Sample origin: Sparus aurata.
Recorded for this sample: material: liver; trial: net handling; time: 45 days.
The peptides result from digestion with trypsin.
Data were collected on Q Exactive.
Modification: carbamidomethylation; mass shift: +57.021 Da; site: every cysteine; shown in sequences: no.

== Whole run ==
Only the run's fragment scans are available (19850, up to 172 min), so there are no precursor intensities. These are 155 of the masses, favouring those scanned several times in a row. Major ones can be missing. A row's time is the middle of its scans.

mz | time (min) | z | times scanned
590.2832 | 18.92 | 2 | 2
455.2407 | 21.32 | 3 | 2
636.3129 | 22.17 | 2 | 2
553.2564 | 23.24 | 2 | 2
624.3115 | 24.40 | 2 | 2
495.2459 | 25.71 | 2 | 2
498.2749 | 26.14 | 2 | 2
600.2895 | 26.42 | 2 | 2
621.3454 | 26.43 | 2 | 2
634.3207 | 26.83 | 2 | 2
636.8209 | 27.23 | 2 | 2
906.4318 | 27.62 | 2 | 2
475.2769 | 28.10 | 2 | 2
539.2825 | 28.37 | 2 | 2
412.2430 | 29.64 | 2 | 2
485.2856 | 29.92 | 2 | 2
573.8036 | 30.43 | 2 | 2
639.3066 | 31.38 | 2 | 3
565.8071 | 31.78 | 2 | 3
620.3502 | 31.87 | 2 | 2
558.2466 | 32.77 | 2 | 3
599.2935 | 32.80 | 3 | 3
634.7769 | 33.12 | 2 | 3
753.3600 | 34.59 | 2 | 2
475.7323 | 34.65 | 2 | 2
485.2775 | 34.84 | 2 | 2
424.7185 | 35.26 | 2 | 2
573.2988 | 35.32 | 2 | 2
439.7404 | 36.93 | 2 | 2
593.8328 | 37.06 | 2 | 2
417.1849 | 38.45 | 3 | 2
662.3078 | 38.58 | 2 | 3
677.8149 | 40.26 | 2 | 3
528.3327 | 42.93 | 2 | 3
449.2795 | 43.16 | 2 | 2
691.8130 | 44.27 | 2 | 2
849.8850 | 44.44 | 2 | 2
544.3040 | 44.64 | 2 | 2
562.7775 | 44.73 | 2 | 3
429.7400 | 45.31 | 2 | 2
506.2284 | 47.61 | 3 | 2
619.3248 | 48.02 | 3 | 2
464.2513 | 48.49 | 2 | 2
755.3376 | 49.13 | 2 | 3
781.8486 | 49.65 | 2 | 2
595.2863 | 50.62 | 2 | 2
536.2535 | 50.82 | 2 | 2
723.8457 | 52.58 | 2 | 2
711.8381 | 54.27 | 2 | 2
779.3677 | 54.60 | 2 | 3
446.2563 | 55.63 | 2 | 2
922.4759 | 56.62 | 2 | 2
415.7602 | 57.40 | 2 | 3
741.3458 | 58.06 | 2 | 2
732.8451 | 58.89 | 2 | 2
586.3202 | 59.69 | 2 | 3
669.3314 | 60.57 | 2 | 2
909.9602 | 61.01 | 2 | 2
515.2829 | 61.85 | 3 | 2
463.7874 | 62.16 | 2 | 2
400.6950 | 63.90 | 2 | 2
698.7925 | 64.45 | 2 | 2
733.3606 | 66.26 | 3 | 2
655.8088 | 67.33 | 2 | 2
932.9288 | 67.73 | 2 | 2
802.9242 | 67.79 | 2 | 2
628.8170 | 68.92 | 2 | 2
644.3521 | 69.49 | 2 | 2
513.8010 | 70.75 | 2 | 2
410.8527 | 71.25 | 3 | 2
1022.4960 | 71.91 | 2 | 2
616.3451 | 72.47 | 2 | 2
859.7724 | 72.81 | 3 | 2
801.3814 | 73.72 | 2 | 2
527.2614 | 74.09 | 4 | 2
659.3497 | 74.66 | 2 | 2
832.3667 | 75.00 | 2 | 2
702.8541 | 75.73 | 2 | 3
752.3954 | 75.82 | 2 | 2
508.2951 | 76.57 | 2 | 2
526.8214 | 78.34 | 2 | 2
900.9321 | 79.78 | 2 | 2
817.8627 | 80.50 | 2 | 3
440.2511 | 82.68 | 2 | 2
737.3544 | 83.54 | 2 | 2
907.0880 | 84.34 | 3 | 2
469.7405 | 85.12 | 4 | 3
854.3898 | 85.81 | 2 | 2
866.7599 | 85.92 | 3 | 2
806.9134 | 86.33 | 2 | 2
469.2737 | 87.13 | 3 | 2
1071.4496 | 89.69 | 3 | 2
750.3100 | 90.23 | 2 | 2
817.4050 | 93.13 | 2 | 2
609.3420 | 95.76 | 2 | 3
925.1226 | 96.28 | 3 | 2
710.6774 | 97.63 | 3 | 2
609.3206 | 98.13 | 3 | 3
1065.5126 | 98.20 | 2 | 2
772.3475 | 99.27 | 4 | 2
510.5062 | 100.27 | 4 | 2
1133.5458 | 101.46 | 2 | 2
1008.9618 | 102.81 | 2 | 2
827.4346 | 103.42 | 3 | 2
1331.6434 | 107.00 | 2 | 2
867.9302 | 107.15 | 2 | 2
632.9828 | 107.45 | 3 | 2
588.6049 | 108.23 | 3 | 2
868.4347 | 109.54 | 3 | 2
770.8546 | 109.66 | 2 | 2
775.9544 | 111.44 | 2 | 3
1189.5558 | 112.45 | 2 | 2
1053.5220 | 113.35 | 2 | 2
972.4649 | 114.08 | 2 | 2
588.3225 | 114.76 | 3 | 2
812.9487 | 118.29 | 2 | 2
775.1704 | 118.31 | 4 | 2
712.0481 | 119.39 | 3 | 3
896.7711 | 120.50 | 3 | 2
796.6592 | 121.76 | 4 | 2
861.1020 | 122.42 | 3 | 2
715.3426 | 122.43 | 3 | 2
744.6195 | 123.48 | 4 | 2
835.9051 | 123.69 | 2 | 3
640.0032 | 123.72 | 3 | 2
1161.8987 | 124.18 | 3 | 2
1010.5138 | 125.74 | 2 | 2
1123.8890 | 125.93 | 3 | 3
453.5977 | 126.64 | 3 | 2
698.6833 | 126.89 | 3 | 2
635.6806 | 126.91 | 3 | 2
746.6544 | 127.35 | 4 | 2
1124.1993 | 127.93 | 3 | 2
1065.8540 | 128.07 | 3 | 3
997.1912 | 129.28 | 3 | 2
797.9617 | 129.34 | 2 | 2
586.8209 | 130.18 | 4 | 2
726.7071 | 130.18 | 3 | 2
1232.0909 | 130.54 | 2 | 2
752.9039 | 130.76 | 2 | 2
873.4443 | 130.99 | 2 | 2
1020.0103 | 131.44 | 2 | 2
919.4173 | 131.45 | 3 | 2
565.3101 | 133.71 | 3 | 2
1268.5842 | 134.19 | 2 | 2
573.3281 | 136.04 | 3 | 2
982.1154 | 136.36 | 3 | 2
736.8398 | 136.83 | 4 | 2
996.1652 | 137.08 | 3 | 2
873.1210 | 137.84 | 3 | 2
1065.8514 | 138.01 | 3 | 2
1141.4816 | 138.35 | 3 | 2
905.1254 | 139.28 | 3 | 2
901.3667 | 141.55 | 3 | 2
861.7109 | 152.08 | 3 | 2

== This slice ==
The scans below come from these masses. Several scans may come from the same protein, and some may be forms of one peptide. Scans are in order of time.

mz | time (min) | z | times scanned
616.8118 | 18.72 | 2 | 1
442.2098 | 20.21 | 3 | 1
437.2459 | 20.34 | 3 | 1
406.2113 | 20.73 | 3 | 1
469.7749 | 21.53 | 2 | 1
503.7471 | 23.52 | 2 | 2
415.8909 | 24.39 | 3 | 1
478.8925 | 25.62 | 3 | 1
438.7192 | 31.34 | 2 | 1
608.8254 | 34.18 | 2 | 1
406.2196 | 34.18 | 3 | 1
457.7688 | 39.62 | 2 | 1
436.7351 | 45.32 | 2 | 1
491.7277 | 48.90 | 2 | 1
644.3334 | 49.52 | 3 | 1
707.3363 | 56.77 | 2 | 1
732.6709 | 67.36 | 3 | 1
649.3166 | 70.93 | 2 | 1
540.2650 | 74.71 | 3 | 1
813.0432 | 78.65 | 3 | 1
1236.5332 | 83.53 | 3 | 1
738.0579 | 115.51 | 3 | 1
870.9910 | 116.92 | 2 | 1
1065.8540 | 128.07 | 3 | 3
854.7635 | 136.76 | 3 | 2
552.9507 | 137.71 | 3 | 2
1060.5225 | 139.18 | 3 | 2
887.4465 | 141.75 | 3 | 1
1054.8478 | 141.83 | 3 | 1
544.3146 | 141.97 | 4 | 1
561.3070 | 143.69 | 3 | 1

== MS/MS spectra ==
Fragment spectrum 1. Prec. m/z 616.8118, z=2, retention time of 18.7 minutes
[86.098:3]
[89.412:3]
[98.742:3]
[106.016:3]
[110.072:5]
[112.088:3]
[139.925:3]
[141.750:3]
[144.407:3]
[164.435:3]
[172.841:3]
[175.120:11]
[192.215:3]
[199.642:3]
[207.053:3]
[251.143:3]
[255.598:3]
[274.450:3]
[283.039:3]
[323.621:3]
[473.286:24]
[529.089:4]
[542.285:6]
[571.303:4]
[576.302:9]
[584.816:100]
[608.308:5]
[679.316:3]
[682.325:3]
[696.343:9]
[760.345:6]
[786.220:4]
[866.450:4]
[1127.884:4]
Assignments: {"175.12": "y1+ +R", "473.29": "y4+ +GLQ", "760.35": "b7+", "696.34": "b7-CH4SO+", "866.45": "b9-CH4SO+", "584.82": "precursor-CH4SO++", "608.31": "precursor-NH3++", "86.10": "Imm-L/I", "112.09": "Imm-R-NH3"}
Peptide: RAAAM(ox)QDGLQR
Confidence: 60%
Protein: Formimidoyltransferase-cyclodeaminase (FTCD, A0A671YZ77), if the peptide is right

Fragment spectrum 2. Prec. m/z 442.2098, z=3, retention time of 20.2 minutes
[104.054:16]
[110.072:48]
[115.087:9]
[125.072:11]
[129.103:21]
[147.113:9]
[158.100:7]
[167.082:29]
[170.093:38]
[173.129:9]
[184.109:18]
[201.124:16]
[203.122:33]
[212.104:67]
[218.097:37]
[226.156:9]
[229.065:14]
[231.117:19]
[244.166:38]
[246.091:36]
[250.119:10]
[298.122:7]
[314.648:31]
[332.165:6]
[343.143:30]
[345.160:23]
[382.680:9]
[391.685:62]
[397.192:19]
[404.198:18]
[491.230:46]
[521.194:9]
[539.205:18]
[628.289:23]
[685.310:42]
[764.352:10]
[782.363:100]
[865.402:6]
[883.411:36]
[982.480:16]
Assignments: {"147.11": "y1+ +K", "244.17": "y2+ +P", "404.20": "y3+ +C", "491.23": "y4+ +S", "628.29": "y5+ +H", "314.65": "y5++", "685.31": "y6+ +G", "782.36": "y7+ +P", "391.69": "y7++", "883.41": "y8+ +T", "982.48": "y9+ +V", "212.10": "b2+ +PN", "343.14": "b3+ +M", "129.10": "y1-H2O+", "226.16": "y2-H2O+", "764.35": "y7-H2O+", "382.68": "y7-H2O++", "865.40": "y8-H2O+", "184.11": "a2+", "173.13": "VT-CO internal", "201.12": "VT internal", "203.12": "MV-CO internal", "218.10": "NM-CO internal", "231.12": "MV internal", "246.09": "NM internal", "332.17": "MVT internal", "345.16": "NMV internal", "539.21": "PGHSC internal", "104.05": "Imm-M", "110.07": "Imm-H"}
Peptide: PNMVTPGHSCPK
Confidence: 99%
Protein: Fructose-bisphosphate aldolase B (aldob, P53447)

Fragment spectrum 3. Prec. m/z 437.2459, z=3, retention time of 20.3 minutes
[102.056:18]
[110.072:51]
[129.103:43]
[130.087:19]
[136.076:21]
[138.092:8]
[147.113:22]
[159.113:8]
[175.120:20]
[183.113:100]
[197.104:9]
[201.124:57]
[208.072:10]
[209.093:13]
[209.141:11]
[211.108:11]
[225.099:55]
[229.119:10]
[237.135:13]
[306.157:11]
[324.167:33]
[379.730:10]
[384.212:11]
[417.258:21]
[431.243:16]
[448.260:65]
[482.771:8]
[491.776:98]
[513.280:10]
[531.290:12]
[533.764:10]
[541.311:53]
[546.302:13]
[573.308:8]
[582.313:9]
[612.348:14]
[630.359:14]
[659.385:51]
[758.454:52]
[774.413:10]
Assignments: {"147.11": "y1+ +K", "546.30": "y4+ +RQD", "659.39": "y5+ +I", "758.45": "y6+ +V", "379.73": "y6++", "448.26": "y7++ +H", "491.78": "y8++ +S", "541.31": "y9++ +V", "229.12": "b2+ +EV", "582.31": "b10++", "129.10": "y1-H2O+", "130.09": "y1-NH3+", "482.77": "y8-H2O++", "211.11": "b2-H2O+", "573.31": "b10-H2O++", "102.06": "a1+", "201.12": "a2+", "431.24": "precursor-H2O+++", "197.10": "SH-CO internal", "209.14": "HV-CO internal", "225.10": "SH internal", "237.14": "HV internal", "306.16": "VSH-H2O internal", "324.17": "VSH internal", "513.28": "IRQD internal", "110.07": "Imm-H"}
Peptide: EVVSHVIRQDK
Confidence: 99%
Protein: 4-hydroxyphenylpyruvate dioxygenase (hpda, A0A671TRB6)

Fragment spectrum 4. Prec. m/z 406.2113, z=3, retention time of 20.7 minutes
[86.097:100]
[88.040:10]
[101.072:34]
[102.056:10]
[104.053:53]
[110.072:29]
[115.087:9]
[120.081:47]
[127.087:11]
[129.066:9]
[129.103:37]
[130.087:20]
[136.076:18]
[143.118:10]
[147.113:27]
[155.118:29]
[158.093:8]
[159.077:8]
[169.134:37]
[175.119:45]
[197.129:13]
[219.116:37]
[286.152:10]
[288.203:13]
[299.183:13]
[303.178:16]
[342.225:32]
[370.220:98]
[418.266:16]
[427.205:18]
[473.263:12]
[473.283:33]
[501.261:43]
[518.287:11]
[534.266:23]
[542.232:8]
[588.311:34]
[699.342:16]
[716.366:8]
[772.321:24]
Assignments: {"175.12": "y1+ +R", "303.18": "y2+ +Q", "473.28": "y4+ +GL", "588.31": "y5+ +D", "716.37": "y6+ +Q", "299.18": "b3+ +RAA", "370.22": "b4+ +A", "501.26": "b5+ +M", "158.09": "y1-NH3+", "286.15": "y2-NH3+", "699.34": "y6-NH3+", "342.23": "a4+", "473.26": "a5+", "86.10": "Imm-L/I", "88.04": "Imm-D", "101.07": "Imm-Q", "104.05": "Imm-M"}
Peptide: RAAAMQDGLQR
Confidence: 99%
Protein: Formimidoyltransferase-cyclodeaminase (FTCD, A0A671YZ77)

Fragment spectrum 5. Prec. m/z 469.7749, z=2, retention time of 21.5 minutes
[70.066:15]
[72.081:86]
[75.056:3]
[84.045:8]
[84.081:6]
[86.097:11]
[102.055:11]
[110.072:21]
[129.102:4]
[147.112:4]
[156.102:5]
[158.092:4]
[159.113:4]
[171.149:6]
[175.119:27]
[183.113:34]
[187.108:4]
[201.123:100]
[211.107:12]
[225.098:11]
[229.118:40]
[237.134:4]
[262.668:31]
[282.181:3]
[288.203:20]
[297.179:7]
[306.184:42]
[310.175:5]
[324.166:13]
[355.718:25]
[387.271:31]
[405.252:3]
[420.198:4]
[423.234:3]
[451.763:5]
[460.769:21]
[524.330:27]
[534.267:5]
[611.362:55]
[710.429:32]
Against scan 3, this peptide measures about 371.18 Da lighter. Shared peaks include that scan's b2+. Moved by the same mass, divided by the ion's charge: scan 3's y4+ to 175.12 (y1+ here), y5+ to 288.20 (y2+ here), y6+ to 387.27 (y3+ here), y7++ to 262.67 (y4++ here), y8++ to 306.18 (y5++ here).
Assignments: {"175.12": "y1+ +R", "288.20": "y2+ +I", "387.27": "y3+ +V", "524.33": "y4+ +H", "262.67": "y4++", "611.36": "y5+ +S", "306.18": "y5++", "710.43": "y6+ +V", "355.72": "y6++", "405.25": "y7++ +V", "229.12": "b2+ +EV", "158.09": "y1-NH3+", "297.18": "y5-H2O++", "211.11": "b2-H2O+", "310.18": "b3-H2O+", "534.27": "b5-H2O+", "102.06": "a1+", "201.12": "a2+", "460.77": "precursor-H2O++", "159.11": "VS-CO internal", "187.11": "VS internal", "225.10": "SH internal", "237.13": "HV internal", "324.17": "VSH internal", "423.23": "VVSH internal", "72.08": "Imm-V", "84.05": "Imm-E-H2O", "86.10": "Imm-L/I", "110.07": "Imm-H"}
Peptide: EVVSHVIR
Confidence: 99%
Protein: 4-hydroxyphenylpyruvate dioxygenase (hpda, A0A671TRB6)

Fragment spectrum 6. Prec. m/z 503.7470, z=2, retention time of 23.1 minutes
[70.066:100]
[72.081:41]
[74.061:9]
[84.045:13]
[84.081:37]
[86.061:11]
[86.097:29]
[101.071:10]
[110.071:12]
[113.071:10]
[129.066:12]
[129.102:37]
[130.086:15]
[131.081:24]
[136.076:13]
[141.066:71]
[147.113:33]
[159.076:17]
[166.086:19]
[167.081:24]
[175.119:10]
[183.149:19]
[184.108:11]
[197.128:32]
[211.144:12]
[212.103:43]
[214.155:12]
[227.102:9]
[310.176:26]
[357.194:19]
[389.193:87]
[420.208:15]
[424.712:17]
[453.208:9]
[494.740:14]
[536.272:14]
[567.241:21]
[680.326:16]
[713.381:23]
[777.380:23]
Assignments: {"147.11": "y1+ +K", "420.21": "y4+ +GTD", "567.24": "y5+ +M(ox)", "680.33": "y6+ +L", "777.38": "y7+ +P", "389.19": "y7++", "424.71": "y8++ +A", "159.08": "b2+ +GT", "129.10": "y1-H2O+", "130.09": "y1-NH3+", "713.38": "y7-CH4SO+", "357.19": "y7-CH4SO++", "141.07": "b2-H2O+", "212.10": "b3-H2O+", "131.08": "a2+", "494.74": "precursor-H2O++", "183.15": "PL-CO internal", "211.14": "PL internal", "70.07": "Imm-P", "74.06": "Imm-T", "84.08": "Imm-K-NH3", "86.10": "Imm-L/I"}
Peptide: GTAPLM(ox)GTDK
Confidence: 99%
Protein: Fructose-bisphosphate aldolase B (aldob, P53447)

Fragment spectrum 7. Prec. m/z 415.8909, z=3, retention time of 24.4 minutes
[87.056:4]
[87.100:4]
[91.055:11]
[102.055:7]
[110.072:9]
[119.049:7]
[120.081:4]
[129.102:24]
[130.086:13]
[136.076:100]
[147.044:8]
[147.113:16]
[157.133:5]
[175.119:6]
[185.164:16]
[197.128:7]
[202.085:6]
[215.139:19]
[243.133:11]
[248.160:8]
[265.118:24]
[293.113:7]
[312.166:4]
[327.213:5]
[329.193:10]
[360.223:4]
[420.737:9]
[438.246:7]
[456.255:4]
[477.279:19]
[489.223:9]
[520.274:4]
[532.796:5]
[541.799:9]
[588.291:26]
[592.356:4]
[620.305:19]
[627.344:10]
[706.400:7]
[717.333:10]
Assignments: {"147.11": "y1+ +K", "248.16": "y2+ +T", "627.34": "y6+", "420.74": "y8++ +GR", "477.28": "y9++ +L", "541.80": "y10++ +E", "293.11": "b2+ +YE", "129.10": "y1-H2O+", "130.09": "y1-NH3+", "532.80": "y10-H2O++", "265.12": "a2+", "215.14": "EL-CO internal", "243.13": "EL internal", "327.21": "LGR internal", "456.26": "ELGR internal", "87.06": "Imm-N", "102.06": "Imm-E", "136.08": "Imm-Y"}
Peptide: YELGRPPANTK
Confidence: 99%
Protein: 40S ribosomal protein S8 (RPS8, A0A671WHK1)

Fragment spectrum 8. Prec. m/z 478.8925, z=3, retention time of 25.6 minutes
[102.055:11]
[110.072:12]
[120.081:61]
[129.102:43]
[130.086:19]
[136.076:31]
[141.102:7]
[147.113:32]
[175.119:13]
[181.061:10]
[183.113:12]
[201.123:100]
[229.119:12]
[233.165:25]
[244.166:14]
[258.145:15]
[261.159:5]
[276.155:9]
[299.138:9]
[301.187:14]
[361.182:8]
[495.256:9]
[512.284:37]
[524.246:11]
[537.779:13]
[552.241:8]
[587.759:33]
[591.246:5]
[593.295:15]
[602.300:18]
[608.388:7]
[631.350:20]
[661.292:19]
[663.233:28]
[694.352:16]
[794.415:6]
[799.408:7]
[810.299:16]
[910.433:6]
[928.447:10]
Assignments: {"147.11": "y1+ +K", "244.17": "y2+ +P", "301.19": "y3+ +G", "512.28": "y5+ +PN", "552.24": "y9++", "587.76": "y10++ +A", "661.29": "y11++ +F", "261.16": "b2+ +LF", "129.10": "y1-H2O+", "130.09": "y1-NH3+", "495.26": "y5-NH3+", "233.17": "a2+", "120.08": "Imm-F"}
Peptide: LFACCRDPNGPK
Confidence: 99%
Protein: C-factor-like (LOC115575887, A0A671YXL5)

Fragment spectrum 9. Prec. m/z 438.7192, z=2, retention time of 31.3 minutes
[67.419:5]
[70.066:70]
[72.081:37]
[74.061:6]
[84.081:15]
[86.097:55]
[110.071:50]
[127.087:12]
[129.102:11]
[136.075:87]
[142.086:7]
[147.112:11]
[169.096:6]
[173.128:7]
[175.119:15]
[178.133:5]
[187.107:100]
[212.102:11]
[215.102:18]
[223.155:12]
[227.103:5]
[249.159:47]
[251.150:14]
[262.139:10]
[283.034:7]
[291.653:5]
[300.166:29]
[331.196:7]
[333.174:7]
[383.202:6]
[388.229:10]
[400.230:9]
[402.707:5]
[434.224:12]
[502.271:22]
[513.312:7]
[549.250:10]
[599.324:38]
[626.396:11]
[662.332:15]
Assignments: {"147.11": "y1+ +K", "262.14": "y2+ +D", "333.17": "y3+ +A", "434.22": "y4+ +T", "549.25": "y5+ +D", "662.33": "y6+ +L", "215.10": "b2+ +DV", "129.10": "y1-H2O+", "187.11": "a2+", "72.08": "Imm-V", "74.06": "Imm-T", "84.08": "Imm-K-NH3", "86.10": "Imm-L/I"}
Peptide: DVLDTADK
Confidence: 98%
Protein: Cytochrome c oxidase subunit 4 (Cox4b, A0A0F6MX34)

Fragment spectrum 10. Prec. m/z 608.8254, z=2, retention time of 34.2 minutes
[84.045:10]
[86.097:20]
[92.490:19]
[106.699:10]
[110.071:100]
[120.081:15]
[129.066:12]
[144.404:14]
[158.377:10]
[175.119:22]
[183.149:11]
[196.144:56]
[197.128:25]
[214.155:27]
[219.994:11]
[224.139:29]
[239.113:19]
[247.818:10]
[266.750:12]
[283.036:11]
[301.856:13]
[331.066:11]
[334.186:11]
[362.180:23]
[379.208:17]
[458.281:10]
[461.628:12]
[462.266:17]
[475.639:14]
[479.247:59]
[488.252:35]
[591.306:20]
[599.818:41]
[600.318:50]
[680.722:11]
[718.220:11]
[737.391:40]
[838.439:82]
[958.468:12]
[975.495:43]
Assignments: {"175.12": "y1+ +R", "462.27": "y4+ +SSL", "737.39": "y6+ +QF", "838.44": "y7+ +T", "975.50": "y8+ +H", "488.25": "y8++", "379.21": "b3+ +QIH", "958.47": "y8-NH3+", "479.25": "y8-H2O++", "224.14": "b2-H2O+", "362.18": "b3-NH3+", "214.16": "a2+", "599.82": "precursor-H2O++", "239.11": "HT internal", "84.05": "Imm-Q-NH3", "86.10": "Imm-L/I", "110.07": "Imm-H", "120.08": "Imm-F", "600.32": "precursor-H2O++ M+1"}
Peptide: QIHTQFSSLR
Confidence: 99%
Protein: 4-hydroxyphenylpyruvate dioxygenase (hpda, A0A671TRB6)

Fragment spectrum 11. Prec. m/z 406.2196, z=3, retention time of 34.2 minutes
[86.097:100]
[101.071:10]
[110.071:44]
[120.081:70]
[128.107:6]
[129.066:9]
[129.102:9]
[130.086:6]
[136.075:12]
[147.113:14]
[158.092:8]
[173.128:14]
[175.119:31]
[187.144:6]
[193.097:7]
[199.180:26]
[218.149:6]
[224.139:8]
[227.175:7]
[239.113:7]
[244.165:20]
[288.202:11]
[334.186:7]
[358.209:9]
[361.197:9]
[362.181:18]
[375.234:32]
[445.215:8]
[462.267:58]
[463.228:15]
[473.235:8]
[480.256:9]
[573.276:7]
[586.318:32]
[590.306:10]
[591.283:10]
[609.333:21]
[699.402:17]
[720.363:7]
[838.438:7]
The same neutral mass as scan 10, in a different charge state and at about the same time. Shared peaks include that scan's y1+, y4+ and y7+.
Assignments: {"175.12": "y1+ +R", "288.20": "y2+ +L", "375.23": "y3+ +S", "462.27": "y4+ +S", "609.33": "y5+ +F", "838.44": "y7+ +TQ", "480.26": "b4+", "158.09": "y1-NH3+", "358.21": "y3-NH3+", "720.36": "y6-NH3+", "224.14": "b2-H2O+", "361.20": "b3-H2O+", "362.18": "b3-NH3+", "463.23": "b4-NH3+", "590.31": "b5-H2O+", "591.28": "b5-NH3+", "101.07": "a1+", "239.11": "HT internal", "86.10": "Imm-L/I", "110.07": "Imm-H", "120.08": "Imm-F"}
Peptide: QIHTQFSSLR
Confidence: 99%
Protein: 4-hydroxyphenylpyruvate dioxygenase (hpda, A0A671TRB6)

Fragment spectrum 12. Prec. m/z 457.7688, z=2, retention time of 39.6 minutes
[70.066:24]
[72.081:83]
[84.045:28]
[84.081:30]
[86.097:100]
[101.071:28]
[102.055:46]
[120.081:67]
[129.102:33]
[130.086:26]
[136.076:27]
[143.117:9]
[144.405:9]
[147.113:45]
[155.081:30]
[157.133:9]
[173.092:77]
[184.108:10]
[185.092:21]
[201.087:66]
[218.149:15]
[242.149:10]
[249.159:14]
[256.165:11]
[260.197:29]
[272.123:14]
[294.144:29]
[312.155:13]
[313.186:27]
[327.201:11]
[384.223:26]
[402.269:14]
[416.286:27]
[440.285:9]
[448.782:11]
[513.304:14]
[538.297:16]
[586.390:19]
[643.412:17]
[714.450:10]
Assignments: {"147.11": "y1+ +K", "218.15": "y2+ +A", "402.27": "y4+ +AL", "643.41": "y6+ +LQ", "714.45": "y7+ +A", "201.09": "b2+ +AE", "272.12": "b3+ +A", "129.10": "y1-H2O+", "130.09": "y1-NH3+", "513.30": "y5-NH3+", "173.09": "a2+", "256.17": "ALA internal", "313.19": "ALQ internal", "384.22": "ALQA internal", "84.05": "Imm-E-H2O", "84.08": "Imm-K-NH3", "86.10": "Imm-L/I", "101.07": "Imm-Q", "102.06": "Imm-E"}
Peptide: AEALQALAK
Confidence: 99%
Protein: C-factor-like (LOC115575887, A0A671YXL5)

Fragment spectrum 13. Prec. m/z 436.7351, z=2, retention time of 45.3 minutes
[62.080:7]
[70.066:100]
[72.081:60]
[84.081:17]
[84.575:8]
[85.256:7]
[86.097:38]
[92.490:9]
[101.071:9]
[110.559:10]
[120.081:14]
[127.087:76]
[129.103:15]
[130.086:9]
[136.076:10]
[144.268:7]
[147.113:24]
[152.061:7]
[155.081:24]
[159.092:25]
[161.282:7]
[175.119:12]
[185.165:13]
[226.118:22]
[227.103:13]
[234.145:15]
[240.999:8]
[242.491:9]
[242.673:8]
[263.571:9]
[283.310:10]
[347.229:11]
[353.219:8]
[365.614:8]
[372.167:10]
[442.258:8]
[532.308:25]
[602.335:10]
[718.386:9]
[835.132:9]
Assignments: {"147.11": "y1+ +K", "234.15": "y2+ +S", "347.23": "y3+ +L", "532.31": "y5+ +GQ", "718.39": "y6+ +W", "155.08": "b2+ +GP", "129.10": "y1-H2O+", "130.09": "y1-NH3+", "127.09": "a2+", "372.17": "WGQ internal", "70.07": "Imm-P", "84.08": "Imm-K-NH3", "86.10": "Imm-L/I", "101.07": "Imm-Q", "159.09": "Imm-W"}
Peptide: GPWGQLSK
Confidence: 99%
Protein: Cytochrome c oxidase subunit 4 (Cox4b, A0A0F6MX34)

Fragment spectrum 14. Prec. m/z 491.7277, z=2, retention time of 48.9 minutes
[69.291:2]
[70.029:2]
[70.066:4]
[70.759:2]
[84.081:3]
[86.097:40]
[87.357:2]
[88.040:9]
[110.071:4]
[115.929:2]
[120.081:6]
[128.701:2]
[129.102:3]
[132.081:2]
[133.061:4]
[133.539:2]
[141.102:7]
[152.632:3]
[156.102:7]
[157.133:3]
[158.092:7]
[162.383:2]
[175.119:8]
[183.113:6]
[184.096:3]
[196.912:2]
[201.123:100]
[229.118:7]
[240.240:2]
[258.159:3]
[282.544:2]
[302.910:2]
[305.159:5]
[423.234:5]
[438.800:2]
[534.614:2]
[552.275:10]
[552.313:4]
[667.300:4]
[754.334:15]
Assignments: {"175.12": "y1+ +R", "423.23": "y3+ +TF", "552.28": "y4+ +E", "667.30": "y5+ +D", "754.33": "y6+ +S", "229.12": "b2+ +DI", "158.09": "y1-NH3+", "305.16": "y2-NH3+", "88.04": "a1+", "201.12": "a2+", "86.10": "Imm-L/I", "120.08": "Imm-F"}
Peptide: DISDETFR
Confidence: 99%
Protein: Formimidoyltransferase-cyclodeaminase (FTCD, A0A671YZ77)

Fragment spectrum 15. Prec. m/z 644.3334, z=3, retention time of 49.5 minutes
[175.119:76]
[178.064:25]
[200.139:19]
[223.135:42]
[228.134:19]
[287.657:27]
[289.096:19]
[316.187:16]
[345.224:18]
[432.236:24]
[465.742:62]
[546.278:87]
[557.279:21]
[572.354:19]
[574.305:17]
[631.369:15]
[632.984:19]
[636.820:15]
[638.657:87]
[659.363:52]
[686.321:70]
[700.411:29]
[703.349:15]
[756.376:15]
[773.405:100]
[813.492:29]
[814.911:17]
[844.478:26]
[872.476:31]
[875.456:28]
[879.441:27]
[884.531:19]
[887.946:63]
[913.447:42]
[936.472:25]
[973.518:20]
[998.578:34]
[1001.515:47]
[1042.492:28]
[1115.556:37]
Assignments: {"175.12": "y1+ +R", "223.14": "y3++ +NR", "574.31": "y4+ +E", "287.66": "y4++", "703.35": "y5+ +E", "465.74": "y7++ +NI", "636.82": "y10++ +NVE", "887.95": "y14++", "432.24": "b3+ +RFQ", "546.28": "b4+ +N", "659.36": "b5+ +I", "773.41": "b6+ +N", "872.48": "b7+ +V", "1001.52": "b8+ +E", "1115.56": "b9+ +N", "557.28": "y4-NH3+", "686.32": "y5-NH3+", "913.45": "y7-NH3+", "1042.49": "y8-NH3+", "756.38": "b6-NH3+", "631.37": "a5+", "844.48": "a7+", "973.52": "a8+", "638.66": "precursor-NH3+++", "200.14": "NI-CO internal", "228.13": "NI internal"}
Peptide: RFQNINVENIEENRR
Confidence: 99%
Protein: Fructose-bisphosphate aldolase B (aldob, P53447)
Another precursor seems to contribute: CQNALQQVVAR [z=2] - b2+ 289.10, y3+ 345.22, y5+ 572.35, y6+ 700.41, y7+ 813.49, y8+ 884.53, y9+ 998.58

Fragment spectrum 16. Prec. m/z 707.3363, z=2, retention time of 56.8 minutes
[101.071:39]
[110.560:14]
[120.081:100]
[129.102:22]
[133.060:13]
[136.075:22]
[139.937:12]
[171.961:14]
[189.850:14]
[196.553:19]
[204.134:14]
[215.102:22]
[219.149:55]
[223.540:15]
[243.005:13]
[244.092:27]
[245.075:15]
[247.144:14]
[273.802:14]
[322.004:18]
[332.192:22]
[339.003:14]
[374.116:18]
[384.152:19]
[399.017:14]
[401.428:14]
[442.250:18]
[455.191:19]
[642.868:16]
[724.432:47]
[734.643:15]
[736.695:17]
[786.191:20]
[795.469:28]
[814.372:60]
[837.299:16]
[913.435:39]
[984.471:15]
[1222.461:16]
Assignments: {"204.13": "y2+ +GK", "332.19": "y3+ +Q", "814.37": "y7+", "913.44": "y8+ +V", "984.47": "y9+ +A", "215.10": "b2+ +VD", "129.10": "y1-H2O+", "101.07": "Imm-Q", "120.08": "Imm-F", "136.08": "Imm-Y"}
Peptide: VDQSAVGFDYQGK
Confidence: 99%
Protein: Cortactin (CTTN, A0A671XRS5)

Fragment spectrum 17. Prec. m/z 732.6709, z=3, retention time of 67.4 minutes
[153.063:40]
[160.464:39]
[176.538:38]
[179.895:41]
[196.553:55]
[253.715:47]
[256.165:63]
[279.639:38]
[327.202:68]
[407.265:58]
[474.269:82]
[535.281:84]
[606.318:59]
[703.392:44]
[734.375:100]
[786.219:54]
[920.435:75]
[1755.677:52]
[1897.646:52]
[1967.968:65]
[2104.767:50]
Assignments: {"535.28": "y5+", "606.32": "y6+ +A", "734.38": "y8+ +GA", "920.44": "y10+ +DA"}
Peptide: VGCFALSEPGNGSDAGAASTTAR
Confidence: 60%
Protein: Short-chain specific acyl-CoA dehydrogenase, mitochondrial (ACADS, A0A671XPE7), if the peptide is right

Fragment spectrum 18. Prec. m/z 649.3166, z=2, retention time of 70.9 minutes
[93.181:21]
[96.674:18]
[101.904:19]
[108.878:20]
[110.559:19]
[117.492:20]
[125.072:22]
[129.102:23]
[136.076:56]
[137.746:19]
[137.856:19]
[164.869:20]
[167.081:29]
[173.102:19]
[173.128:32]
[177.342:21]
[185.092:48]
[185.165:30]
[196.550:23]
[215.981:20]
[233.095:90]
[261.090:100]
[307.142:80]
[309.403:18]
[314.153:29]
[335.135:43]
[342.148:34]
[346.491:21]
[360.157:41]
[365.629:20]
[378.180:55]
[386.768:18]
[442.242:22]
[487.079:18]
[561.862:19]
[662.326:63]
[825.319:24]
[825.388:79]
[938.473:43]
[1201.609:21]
Assignments: {"307.14": "y2+ +CK", "378.18": "y3+ +A", "662.33": "y6+ +GNI", "825.39": "y7+ +Y", "938.47": "y8+ +I", "261.09": "b2+ +EM", "360.16": "b3+ +V", "129.10": "y1-H2O+", "342.15": "b3-H2O+", "233.10": "a2+", "335.14": "YGN internal", "136.08": "Imm-Y"}
Peptide: EMVIYGNIACK
Confidence: 99%
Protein: Formimidoyltransferase-cyclodeaminase (FTCD, A0A671YZ77)

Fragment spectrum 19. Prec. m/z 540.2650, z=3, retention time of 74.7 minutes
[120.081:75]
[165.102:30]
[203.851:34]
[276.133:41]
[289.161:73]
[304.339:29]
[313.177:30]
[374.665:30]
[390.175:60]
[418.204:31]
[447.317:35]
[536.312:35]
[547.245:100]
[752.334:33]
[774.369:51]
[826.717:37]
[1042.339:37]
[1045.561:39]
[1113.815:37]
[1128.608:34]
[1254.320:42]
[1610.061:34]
Assignments: {"289.16": "y2+ +NR", "418.20": "y3+ +E", "547.25": "y4+ +E", "774.37": "y6+ +NI", "276.13": "b2+ +FQ", "390.18": "b3+ +N", "120.08": "Imm-F"}
Peptide: FQNINVENIEENR
Confidence: 99%
Protein: Fructose-bisphosphate aldolase B (aldob, P53447)

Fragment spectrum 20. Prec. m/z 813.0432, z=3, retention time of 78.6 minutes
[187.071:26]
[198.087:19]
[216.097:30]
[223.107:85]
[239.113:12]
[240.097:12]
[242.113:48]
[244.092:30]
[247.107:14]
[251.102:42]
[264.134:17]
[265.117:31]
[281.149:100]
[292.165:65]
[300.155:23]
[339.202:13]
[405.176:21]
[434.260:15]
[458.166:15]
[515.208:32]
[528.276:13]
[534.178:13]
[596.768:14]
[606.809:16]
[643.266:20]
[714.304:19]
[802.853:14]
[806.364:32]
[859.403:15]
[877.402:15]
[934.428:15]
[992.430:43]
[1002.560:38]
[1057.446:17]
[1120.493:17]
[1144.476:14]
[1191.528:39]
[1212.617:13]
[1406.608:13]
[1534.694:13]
Assignments: {"281.15": "y2+ +YV", "187.07": "b2+ +GE", "806.36": "b8+", "877.40": "b9+ +A", "992.43": "b10+ +D", "1120.49": "b11+ +Q", "1191.53": "b12+ +A", "1406.61": "b14+ +SQ", "1534.69": "b15+ +Q", "859.40": "b9-H2O+", "802.85": "b16-NH3++", "198.09": "GSA-H2O internal", "216.10": "GSA internal", "242.11": "PSG internal", "515.21": "PSGSAD internal"}
Peptide: GEYKPSGSADQASQQSLYTASYV
Confidence: 90%
Protein: Fructose-bisphosphate aldolase B (aldob, P53447)

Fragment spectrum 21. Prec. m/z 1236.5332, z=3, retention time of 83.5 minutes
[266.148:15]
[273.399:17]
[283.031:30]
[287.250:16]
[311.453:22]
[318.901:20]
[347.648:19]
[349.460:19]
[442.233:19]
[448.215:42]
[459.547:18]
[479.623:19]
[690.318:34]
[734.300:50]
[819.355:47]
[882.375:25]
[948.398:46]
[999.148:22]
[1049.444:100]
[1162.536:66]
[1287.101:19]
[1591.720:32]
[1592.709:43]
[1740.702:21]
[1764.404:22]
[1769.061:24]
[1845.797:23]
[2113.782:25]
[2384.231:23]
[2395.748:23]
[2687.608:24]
Assignments: {"448.22": "y4+", "690.32": "y6+ +NQ", "819.36": "y7+ +E", "948.40": "y8+ +E", "1049.44": "y9+ +T", "1162.54": "y10+ +L", "1591.72": "y14+", "1592.71": "y14+ M+1"}
Peptide: TEPAECNGAAAEEAATADTGAQSDNLLTEENQSEGR
Confidence: 60%
Protein: Solute carrier family 16 member 7 (LOC115585754, A0A671UHQ5), if the peptide is right

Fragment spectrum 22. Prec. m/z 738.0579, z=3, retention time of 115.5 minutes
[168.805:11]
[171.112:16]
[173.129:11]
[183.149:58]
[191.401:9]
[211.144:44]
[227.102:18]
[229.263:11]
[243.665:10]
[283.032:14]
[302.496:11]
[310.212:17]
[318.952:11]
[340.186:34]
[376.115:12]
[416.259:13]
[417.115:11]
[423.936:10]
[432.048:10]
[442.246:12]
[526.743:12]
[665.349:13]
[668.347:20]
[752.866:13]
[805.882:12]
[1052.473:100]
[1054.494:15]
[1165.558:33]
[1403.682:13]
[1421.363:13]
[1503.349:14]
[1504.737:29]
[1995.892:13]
Assignments: {"416.26": "y3+ +LQR", "668.35": "y5+ +HD", "1052.47": "y9+", "526.74": "y9++", "1165.56": "y10+ +L", "1504.74": "y13+ +PEI", "752.87": "y13++", "171.11": "b2+ +GL", "310.21": "LVP internal", "340.19": "PEI internal", "665.35": "PIVEPE internal"}
Peptide: GLVPIVEPEILPDGDHDLQR
Confidence: 60%
Close rivals: GIVPIVEPEILPDGDHDLQR (confidence 25%)
Mass alone cannot separate the I and L versions.
Protein: Fructose-bisphosphate aldolase B (aldob, P53447)

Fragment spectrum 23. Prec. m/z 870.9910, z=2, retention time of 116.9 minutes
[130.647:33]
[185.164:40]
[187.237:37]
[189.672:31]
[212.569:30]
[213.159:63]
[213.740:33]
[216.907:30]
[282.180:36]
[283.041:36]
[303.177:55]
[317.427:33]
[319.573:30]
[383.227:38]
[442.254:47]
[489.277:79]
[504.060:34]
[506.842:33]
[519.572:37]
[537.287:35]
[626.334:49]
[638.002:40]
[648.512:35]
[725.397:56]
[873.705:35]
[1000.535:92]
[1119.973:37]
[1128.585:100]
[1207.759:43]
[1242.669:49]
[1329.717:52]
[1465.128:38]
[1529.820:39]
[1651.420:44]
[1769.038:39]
Assignments: {"303.18": "y3+ +GAR", "489.28": "y5+ +SV", "626.33": "y6+ +H", "725.40": "y7+ +V", "1000.54": "y9+ +QF", "1128.59": "y10+ +Q", "213.16": "b2+ +LV", "282.18": "b3-H2O+", "185.16": "a2+"}
Peptide: LVSLSLQQFVHSVGAR
Confidence: 90%
Protein: Formimidoyltransferase-cyclodeaminase (FTCD, A0A671YZ77)

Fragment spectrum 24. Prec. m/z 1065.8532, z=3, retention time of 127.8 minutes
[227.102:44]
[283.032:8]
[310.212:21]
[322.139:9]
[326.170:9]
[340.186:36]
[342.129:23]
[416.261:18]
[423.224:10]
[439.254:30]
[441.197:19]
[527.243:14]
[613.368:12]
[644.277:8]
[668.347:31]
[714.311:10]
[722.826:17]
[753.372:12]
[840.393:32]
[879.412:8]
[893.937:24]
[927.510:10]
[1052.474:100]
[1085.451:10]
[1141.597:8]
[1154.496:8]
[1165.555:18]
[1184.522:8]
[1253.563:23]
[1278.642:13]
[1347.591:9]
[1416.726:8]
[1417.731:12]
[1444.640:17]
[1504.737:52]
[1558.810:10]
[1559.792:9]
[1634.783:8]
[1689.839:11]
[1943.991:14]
Assignments: {"416.26": "y3+ +LQR", "668.35": "y5+ +HD", "840.39": "y7+ +GD", "1052.47": "y9+ +PD", "1165.56": "y10+ +L", "1278.64": "y11+ +I", "1504.74": "y13+ +PE", "322.14": "b3+ +YAS", "1154.50": "b10+", "1253.56": "b11+ +V", "227.10": "EP internal", "310.21": "LVP internal", "326.17": "VEP internal", "340.19": "PEI internal", "439.25": "PIVE internal"}
Peptide: YASICQM(ox)NGLVPIVEPEILPDGDHDLQR
Confidence: 90%
Protein: Fructose-bisphosphate aldolase B (aldob, P53447)

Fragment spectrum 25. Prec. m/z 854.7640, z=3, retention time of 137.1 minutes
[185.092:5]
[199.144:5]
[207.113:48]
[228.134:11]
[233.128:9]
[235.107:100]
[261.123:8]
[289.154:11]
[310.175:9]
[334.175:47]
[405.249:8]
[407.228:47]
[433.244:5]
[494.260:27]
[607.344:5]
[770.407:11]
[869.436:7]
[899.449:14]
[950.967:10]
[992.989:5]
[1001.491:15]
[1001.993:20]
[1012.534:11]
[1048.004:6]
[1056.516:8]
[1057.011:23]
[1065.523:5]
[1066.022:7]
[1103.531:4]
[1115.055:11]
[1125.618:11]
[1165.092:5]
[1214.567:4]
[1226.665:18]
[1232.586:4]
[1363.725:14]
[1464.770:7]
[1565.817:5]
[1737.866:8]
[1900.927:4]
Assignments: {"310.18": "y2+ +YK", "407.23": "y3+ +P", "494.26": "y4+ +S", "607.34": "y5+ +L", "770.41": "y6+ +Y", "899.45": "y7+ +E", "1012.53": "y8+ +I", "1125.62": "y9+ +L", "1226.67": "y10+ +T", "1363.73": "y11+ +H", "1464.77": "y12+ +T", "1565.82": "y13+ +T", "1737.87": "y15+ +GD", "869.44": "y15++", "1900.93": "y16+ +Y", "950.97": "y16++", "1001.49": "y17++ +T", "1065.52": "y18++ +Q", "1115.06": "y19++ +V", "235.11": "b2+ +YA", "334.18": "b3+ +V", "433.24": "b4+ +V", "1056.52": "y18-H2O++", "1057.01": "y18-NH3++", "207.11": "a2+", "405.25": "a4+", "185.09": "SP internal", "199.14": "VV internal", "228.13": "VQ internal", "233.13": "PY-CO internal", "261.12": "PY internal", "1001.99": "y17++ M+1", "1066.02": "y18++ M+1"}
Peptide: YAVVQTYGDTTHTLIEYLSPYK
Confidence: 99%
Protein: 4-hydroxyphenylpyruvate dioxygenase (hpda, A0A671TRB6)

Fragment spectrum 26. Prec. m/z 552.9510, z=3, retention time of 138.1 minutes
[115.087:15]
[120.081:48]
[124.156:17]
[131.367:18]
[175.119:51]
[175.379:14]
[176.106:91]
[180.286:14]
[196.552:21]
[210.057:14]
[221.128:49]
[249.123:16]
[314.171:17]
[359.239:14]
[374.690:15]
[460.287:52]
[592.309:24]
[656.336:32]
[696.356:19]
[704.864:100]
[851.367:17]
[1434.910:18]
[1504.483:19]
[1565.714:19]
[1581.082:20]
Assignments: {"175.12": "y1+ +R", "359.24": "y3+ +AL", "460.29": "y4+ +T", "592.31": "y11++", "656.34": "y12++ +Q", "704.86": "y13++ +P", "249.12": "b2+ +FT", "696.36": "y13-NH3++", "221.13": "a2+", "120.08": "Imm-F"}
Peptide: FTPQEVAMATVTALR and a sodium ion in place of a proton (+21.982 Da), position not fixed by the fragments
Confidence: 40%
Protein: Fructose-bisphosphate aldolase B (aldob, P53447), if the peptide is right

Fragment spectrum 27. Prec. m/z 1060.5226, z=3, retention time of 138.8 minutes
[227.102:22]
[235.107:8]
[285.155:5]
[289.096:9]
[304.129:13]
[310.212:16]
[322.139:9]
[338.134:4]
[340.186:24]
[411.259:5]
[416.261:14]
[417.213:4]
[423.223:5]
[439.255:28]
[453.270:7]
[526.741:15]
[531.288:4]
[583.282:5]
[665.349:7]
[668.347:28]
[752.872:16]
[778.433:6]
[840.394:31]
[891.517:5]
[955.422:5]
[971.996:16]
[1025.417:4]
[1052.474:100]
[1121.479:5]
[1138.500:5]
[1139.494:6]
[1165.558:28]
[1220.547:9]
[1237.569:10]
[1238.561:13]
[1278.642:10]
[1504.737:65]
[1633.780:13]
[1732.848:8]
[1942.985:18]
Against scan 24, this peptide measures about 15.99 Da lighter. Recurring here: scan 24's b3+, y3+, y5+, y7+, y9+, y10+, y11+ and y13+. Moved by the same mass: scan 24's b10+ to 1138.50, b11+ to 1237.57.
Assignments: {"416.26": "y3+ +LQR", "531.29": "y4+ +D", "668.35": "y5+ +H", "840.39": "y7+ +GD", "955.42": "y8+ +D", "1052.47": "y9+ +P", "526.74": "y9++", "1165.56": "y10+ +L", "583.28": "y10++", "1278.64": "y11+ +I", "1504.74": "y13+ +PE", "752.87": "y13++", "1633.78": "y14+ +E", "1732.85": "y15+ +V", "1942.99": "y17+ +PI", "972.00": "y17++", "235.11": "b2+ +YA", "322.14": "b3+ +S", "1025.42": "b9+", "1138.50": "b10+ +L", "1237.57": "b11+ +V", "304.13": "b3-H2O+", "417.21": "b4-H2O+", "1121.48": "b10-NH3+", "1220.55": "b11-NH3+", "227.10": "EP internal", "285.16": "NGL internal", "289.10": "CQ internal", "310.21": "LVP internal", "340.19": "PEI internal", "439.26": "PIVE internal", "453.27": "PEIL internal", "665.35": "PIVEPE internal", "1139.49": "b10+ M+1"}
Peptide: YASICQMNGLVPIVEPEILPDGDHDLQR
Confidence: 99%
Protein: Fructose-bisphosphate aldolase B (aldob, P53447)

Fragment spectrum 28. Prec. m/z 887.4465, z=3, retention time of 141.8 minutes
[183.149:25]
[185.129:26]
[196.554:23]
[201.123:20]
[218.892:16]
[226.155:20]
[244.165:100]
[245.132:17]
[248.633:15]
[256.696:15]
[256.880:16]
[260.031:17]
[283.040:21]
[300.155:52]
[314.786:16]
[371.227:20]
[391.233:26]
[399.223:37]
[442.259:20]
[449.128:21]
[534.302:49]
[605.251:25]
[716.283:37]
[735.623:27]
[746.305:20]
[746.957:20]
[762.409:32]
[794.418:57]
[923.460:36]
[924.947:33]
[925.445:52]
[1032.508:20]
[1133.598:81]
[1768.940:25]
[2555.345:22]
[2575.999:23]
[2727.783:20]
Assignments: {"244.17": "y2+ +PK", "391.23": "y3+ +F", "794.42": "y8+", "923.46": "y9+ +E", "1133.60": "y11+ +PL", "924.95": "y17++", "300.16": "b3+ +AVE", "399.22": "b4+ +V", "226.16": "y2-H2O+", "371.23": "a4+", "449.13": "CCQ internal", "716.28": "PGLCCQ internal", "925.45": "y17++ M+1"}
Peptide: AVEVVNSLPGLCCQPLEGGAFAFPK
Confidence: 90%
Protein: alanine transaminase (LOC115572309, A0A671Y7B2)

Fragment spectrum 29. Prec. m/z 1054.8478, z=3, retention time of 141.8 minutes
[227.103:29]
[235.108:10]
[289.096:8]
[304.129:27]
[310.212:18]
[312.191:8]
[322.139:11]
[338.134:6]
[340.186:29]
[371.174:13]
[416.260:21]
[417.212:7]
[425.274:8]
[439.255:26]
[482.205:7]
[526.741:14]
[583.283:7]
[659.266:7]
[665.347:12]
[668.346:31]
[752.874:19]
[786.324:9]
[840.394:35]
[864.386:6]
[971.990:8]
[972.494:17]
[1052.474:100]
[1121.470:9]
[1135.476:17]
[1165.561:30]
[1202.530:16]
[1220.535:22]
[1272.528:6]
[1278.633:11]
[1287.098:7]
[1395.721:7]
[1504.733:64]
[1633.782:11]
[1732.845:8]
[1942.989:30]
Assignments: {"416.26": "y3+ +LQR", "668.35": "y5+ +HD", "840.39": "y7+ +GD", "1052.47": "y9+ +PD", "526.74": "y9++", "1165.56": "y10+ +L", "583.28": "y10++", "1278.63": "y11+ +I", "1504.73": "y13+ +PE", "752.87": "y13++", "1633.78": "y14+ +E", "1732.85": "y15+ +V", "1942.99": "y17+ +PI", "971.99": "y17++", "235.11": "b2+ +YA", "322.14": "b3+ +S", "1121.47": "b10+", "1220.54": "b11+ +V", "304.13": "b3-H2O+", "417.21": "b4-H2O+", "1202.53": "b11-H2O+", "227.10": "EP internal", "289.10": "CQ internal", "310.21": "LVP internal", "340.19": "PEI internal", "439.26": "PIVE internal", "665.35": "PIVEPE internal", "972.49": "y17++ M+1"}
Peptide: YASICQMN(-nh3)GLVPIVEPEILPDGDHDLQR
Confidence: 25%
Close rivals: YASICQ(-nh3)MNGLVPIVEPEILPDGDHDLQR (confidence 10%)
The fragments leave the site open.
Protein: Fructose-bisphosphate aldolase B (aldob, P53447), if the peptide is right

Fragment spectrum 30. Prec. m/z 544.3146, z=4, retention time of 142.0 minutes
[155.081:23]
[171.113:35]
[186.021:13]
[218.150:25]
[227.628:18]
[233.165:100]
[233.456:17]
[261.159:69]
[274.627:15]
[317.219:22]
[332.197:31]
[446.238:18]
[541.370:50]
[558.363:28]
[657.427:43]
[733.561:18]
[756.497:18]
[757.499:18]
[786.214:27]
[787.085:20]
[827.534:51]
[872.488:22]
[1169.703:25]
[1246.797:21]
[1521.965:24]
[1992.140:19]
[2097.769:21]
Assignments: {"218.15": "y2+ +AK", "541.37": "y5+ +PLL", "1169.70": "y10+", "872.49": "y15++", "171.11": "b2+ +GL"}
Peptide: GLFLPGYKEPLFRDPLLAK
Confidence: 90%
Protein: 4-hydroxyphenylpyruvate dioxygenase (hpda, A0A671TRB6)

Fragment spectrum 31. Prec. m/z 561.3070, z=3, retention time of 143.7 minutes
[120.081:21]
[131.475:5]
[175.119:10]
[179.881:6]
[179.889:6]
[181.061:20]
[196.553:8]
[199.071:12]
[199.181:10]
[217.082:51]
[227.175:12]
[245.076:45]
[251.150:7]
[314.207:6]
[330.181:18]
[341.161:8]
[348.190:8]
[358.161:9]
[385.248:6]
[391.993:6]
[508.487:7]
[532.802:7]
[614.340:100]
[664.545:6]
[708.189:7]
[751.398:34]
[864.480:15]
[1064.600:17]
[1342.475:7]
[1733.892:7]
Assignments: {"175.12": "y1+ +R", "614.34": "y5+", "751.40": "y6+ +H", "864.48": "y7+ +L", "1064.60": "y9+ +SL", "532.80": "y9++", "245.08": "b2+ +DE", "358.16": "b3+ +I", "217.08": "a2+", "199.18": "IL-CO internal", "227.18": "IL internal", "251.15": "LH internal", "314.21": "SLL internal", "330.18": "LFS-H2O internal", "341.16": "PGW internal", "348.19": "LFS internal", "120.08": "Imm-F"}
Peptide: DEILFSLLHPGWVR
Confidence: 99%
Protein: C-factor-like (LOC115575887, A0A671YXL5)

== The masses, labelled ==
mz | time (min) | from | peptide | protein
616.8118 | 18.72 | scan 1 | RAAAM(ox)QDGLQR (uncertain) | FTCD, if the peptide is right
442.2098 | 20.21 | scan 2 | PNMVTPGHSCPK | aldob
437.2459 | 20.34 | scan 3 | EVVSHVIRQDK | hpda
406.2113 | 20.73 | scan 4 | RAAAMQDGLQR | FTCD
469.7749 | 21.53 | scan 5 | EVVSHVIR | hpda
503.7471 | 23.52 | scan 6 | GTAPLM(ox)GTDK | aldob
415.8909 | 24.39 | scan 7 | YELGRPPANTK | RPS8
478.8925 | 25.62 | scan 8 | LFACCRDPNGPK | C-factor-like (A0A671YXL5)
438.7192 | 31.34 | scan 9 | DVLDTADK | Cox4b
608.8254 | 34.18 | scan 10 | QIHTQFSSLR | hpda
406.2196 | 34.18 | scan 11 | QIHTQFSSLR | hpda
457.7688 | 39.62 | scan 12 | AEALQALAK | C-factor-like (A0A671YXL5)
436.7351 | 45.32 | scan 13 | GPWGQLSK | Cox4b
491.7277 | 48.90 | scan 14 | DISDETFR | FTCD
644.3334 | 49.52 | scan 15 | RFQNINVENIEENRR | aldob
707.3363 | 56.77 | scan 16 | VDQSAVGFDYQGK | CTTN
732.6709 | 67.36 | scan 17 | VGCFALSEPGNGSDAGAASTTAR (uncertain) | ACADS, if the peptide is right
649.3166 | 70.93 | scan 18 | EMVIYGNIACK | FTCD
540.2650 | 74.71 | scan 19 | FQNINVENIEENR | aldob
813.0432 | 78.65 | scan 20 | GEYKPSGSADQASQQSLYTASYV | aldob
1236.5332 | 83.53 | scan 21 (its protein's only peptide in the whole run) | TEPAECNGAAAEEAATADTGAQSDNLLTEENQSEGR (uncertain) | Solute carrier family 16 member 7 (A0A671UHQ5), if the peptide is right (rests on one peptide)
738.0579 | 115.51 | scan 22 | GLVPIVEPEILPDGDHDLQR (I or L uncertain) | aldob
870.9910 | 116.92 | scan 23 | LVSLSLQQFVHSVGAR | FTCD
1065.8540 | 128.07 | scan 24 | YASICQM(ox)NGLVPIVEPEILPDGDHDLQR | aldob
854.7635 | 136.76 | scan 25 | YAVVQTYGDTTHTLIEYLSPYK | hpda
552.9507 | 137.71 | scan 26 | FTPQEVAMATVTALR plus a sodium ion in place of a proton (+21.982 Da), site not determined (only a guess) | aldob, if the peptide is right
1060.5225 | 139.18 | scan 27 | YASICQMNGLVPIVEPEILPDGDHDLQR | aldob
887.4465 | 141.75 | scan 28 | AVEVVNSLPGLCCQPLEGGAFAFPK | alanine transaminase (A0A671Y7B2)
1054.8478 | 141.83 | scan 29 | YASICQMN(-nh3)GLVPIVEPEILPDGDHDLQR (only a guess) | aldob, if the peptide is right
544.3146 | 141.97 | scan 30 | GLFLPGYKEPLFRDPLLAK | hpda
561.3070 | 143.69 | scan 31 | DEILFSLLHPGWVR | C-factor-like (A0A671YXL5)

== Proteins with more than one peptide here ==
- Scans 2, 6, 15, 19, 20, 22, 24 and 27: 7 peptides of Fructose-bisphosphate aldolase B (aldob, P53447). These scans cover residues 43-57, 112-121, 174-201, 231-242 and 341-363 of its 364 residues. Scans 26 and 29 may belong here too.
- Scans 3, 5, 10, 11, 25 and 30: 5 peptides of 4-hydroxyphenylpyruvate dioxygenase (hpda, A0A671TRB6). These scans cover residues 56-66, 133-173 and 217-226 of its 395 residues.
- Scans 4, 14, 18 and 23: 4 peptides of Formimidoyltransferase-cyclodeaminase (FTCD, A0A671YZ77). These scans cover residues 334-349, 435-445, 466-476 and 503-510 of its 539 residues. Scan 1 may belong here too.
- Scans 8, 12 and 31: 3 peptides of C-factor-like (LOC115575887, A0A671YXL5). These scans cover residues 35-55 and 199-212 of its 256 residues.
- Scans 9 and 13: 2 peptides of Cytochrome c oxidase subunit 4 (Cox4b, A0A0F6MX34). These scans cover residues 61-68 and 76-83 of its 176 residues.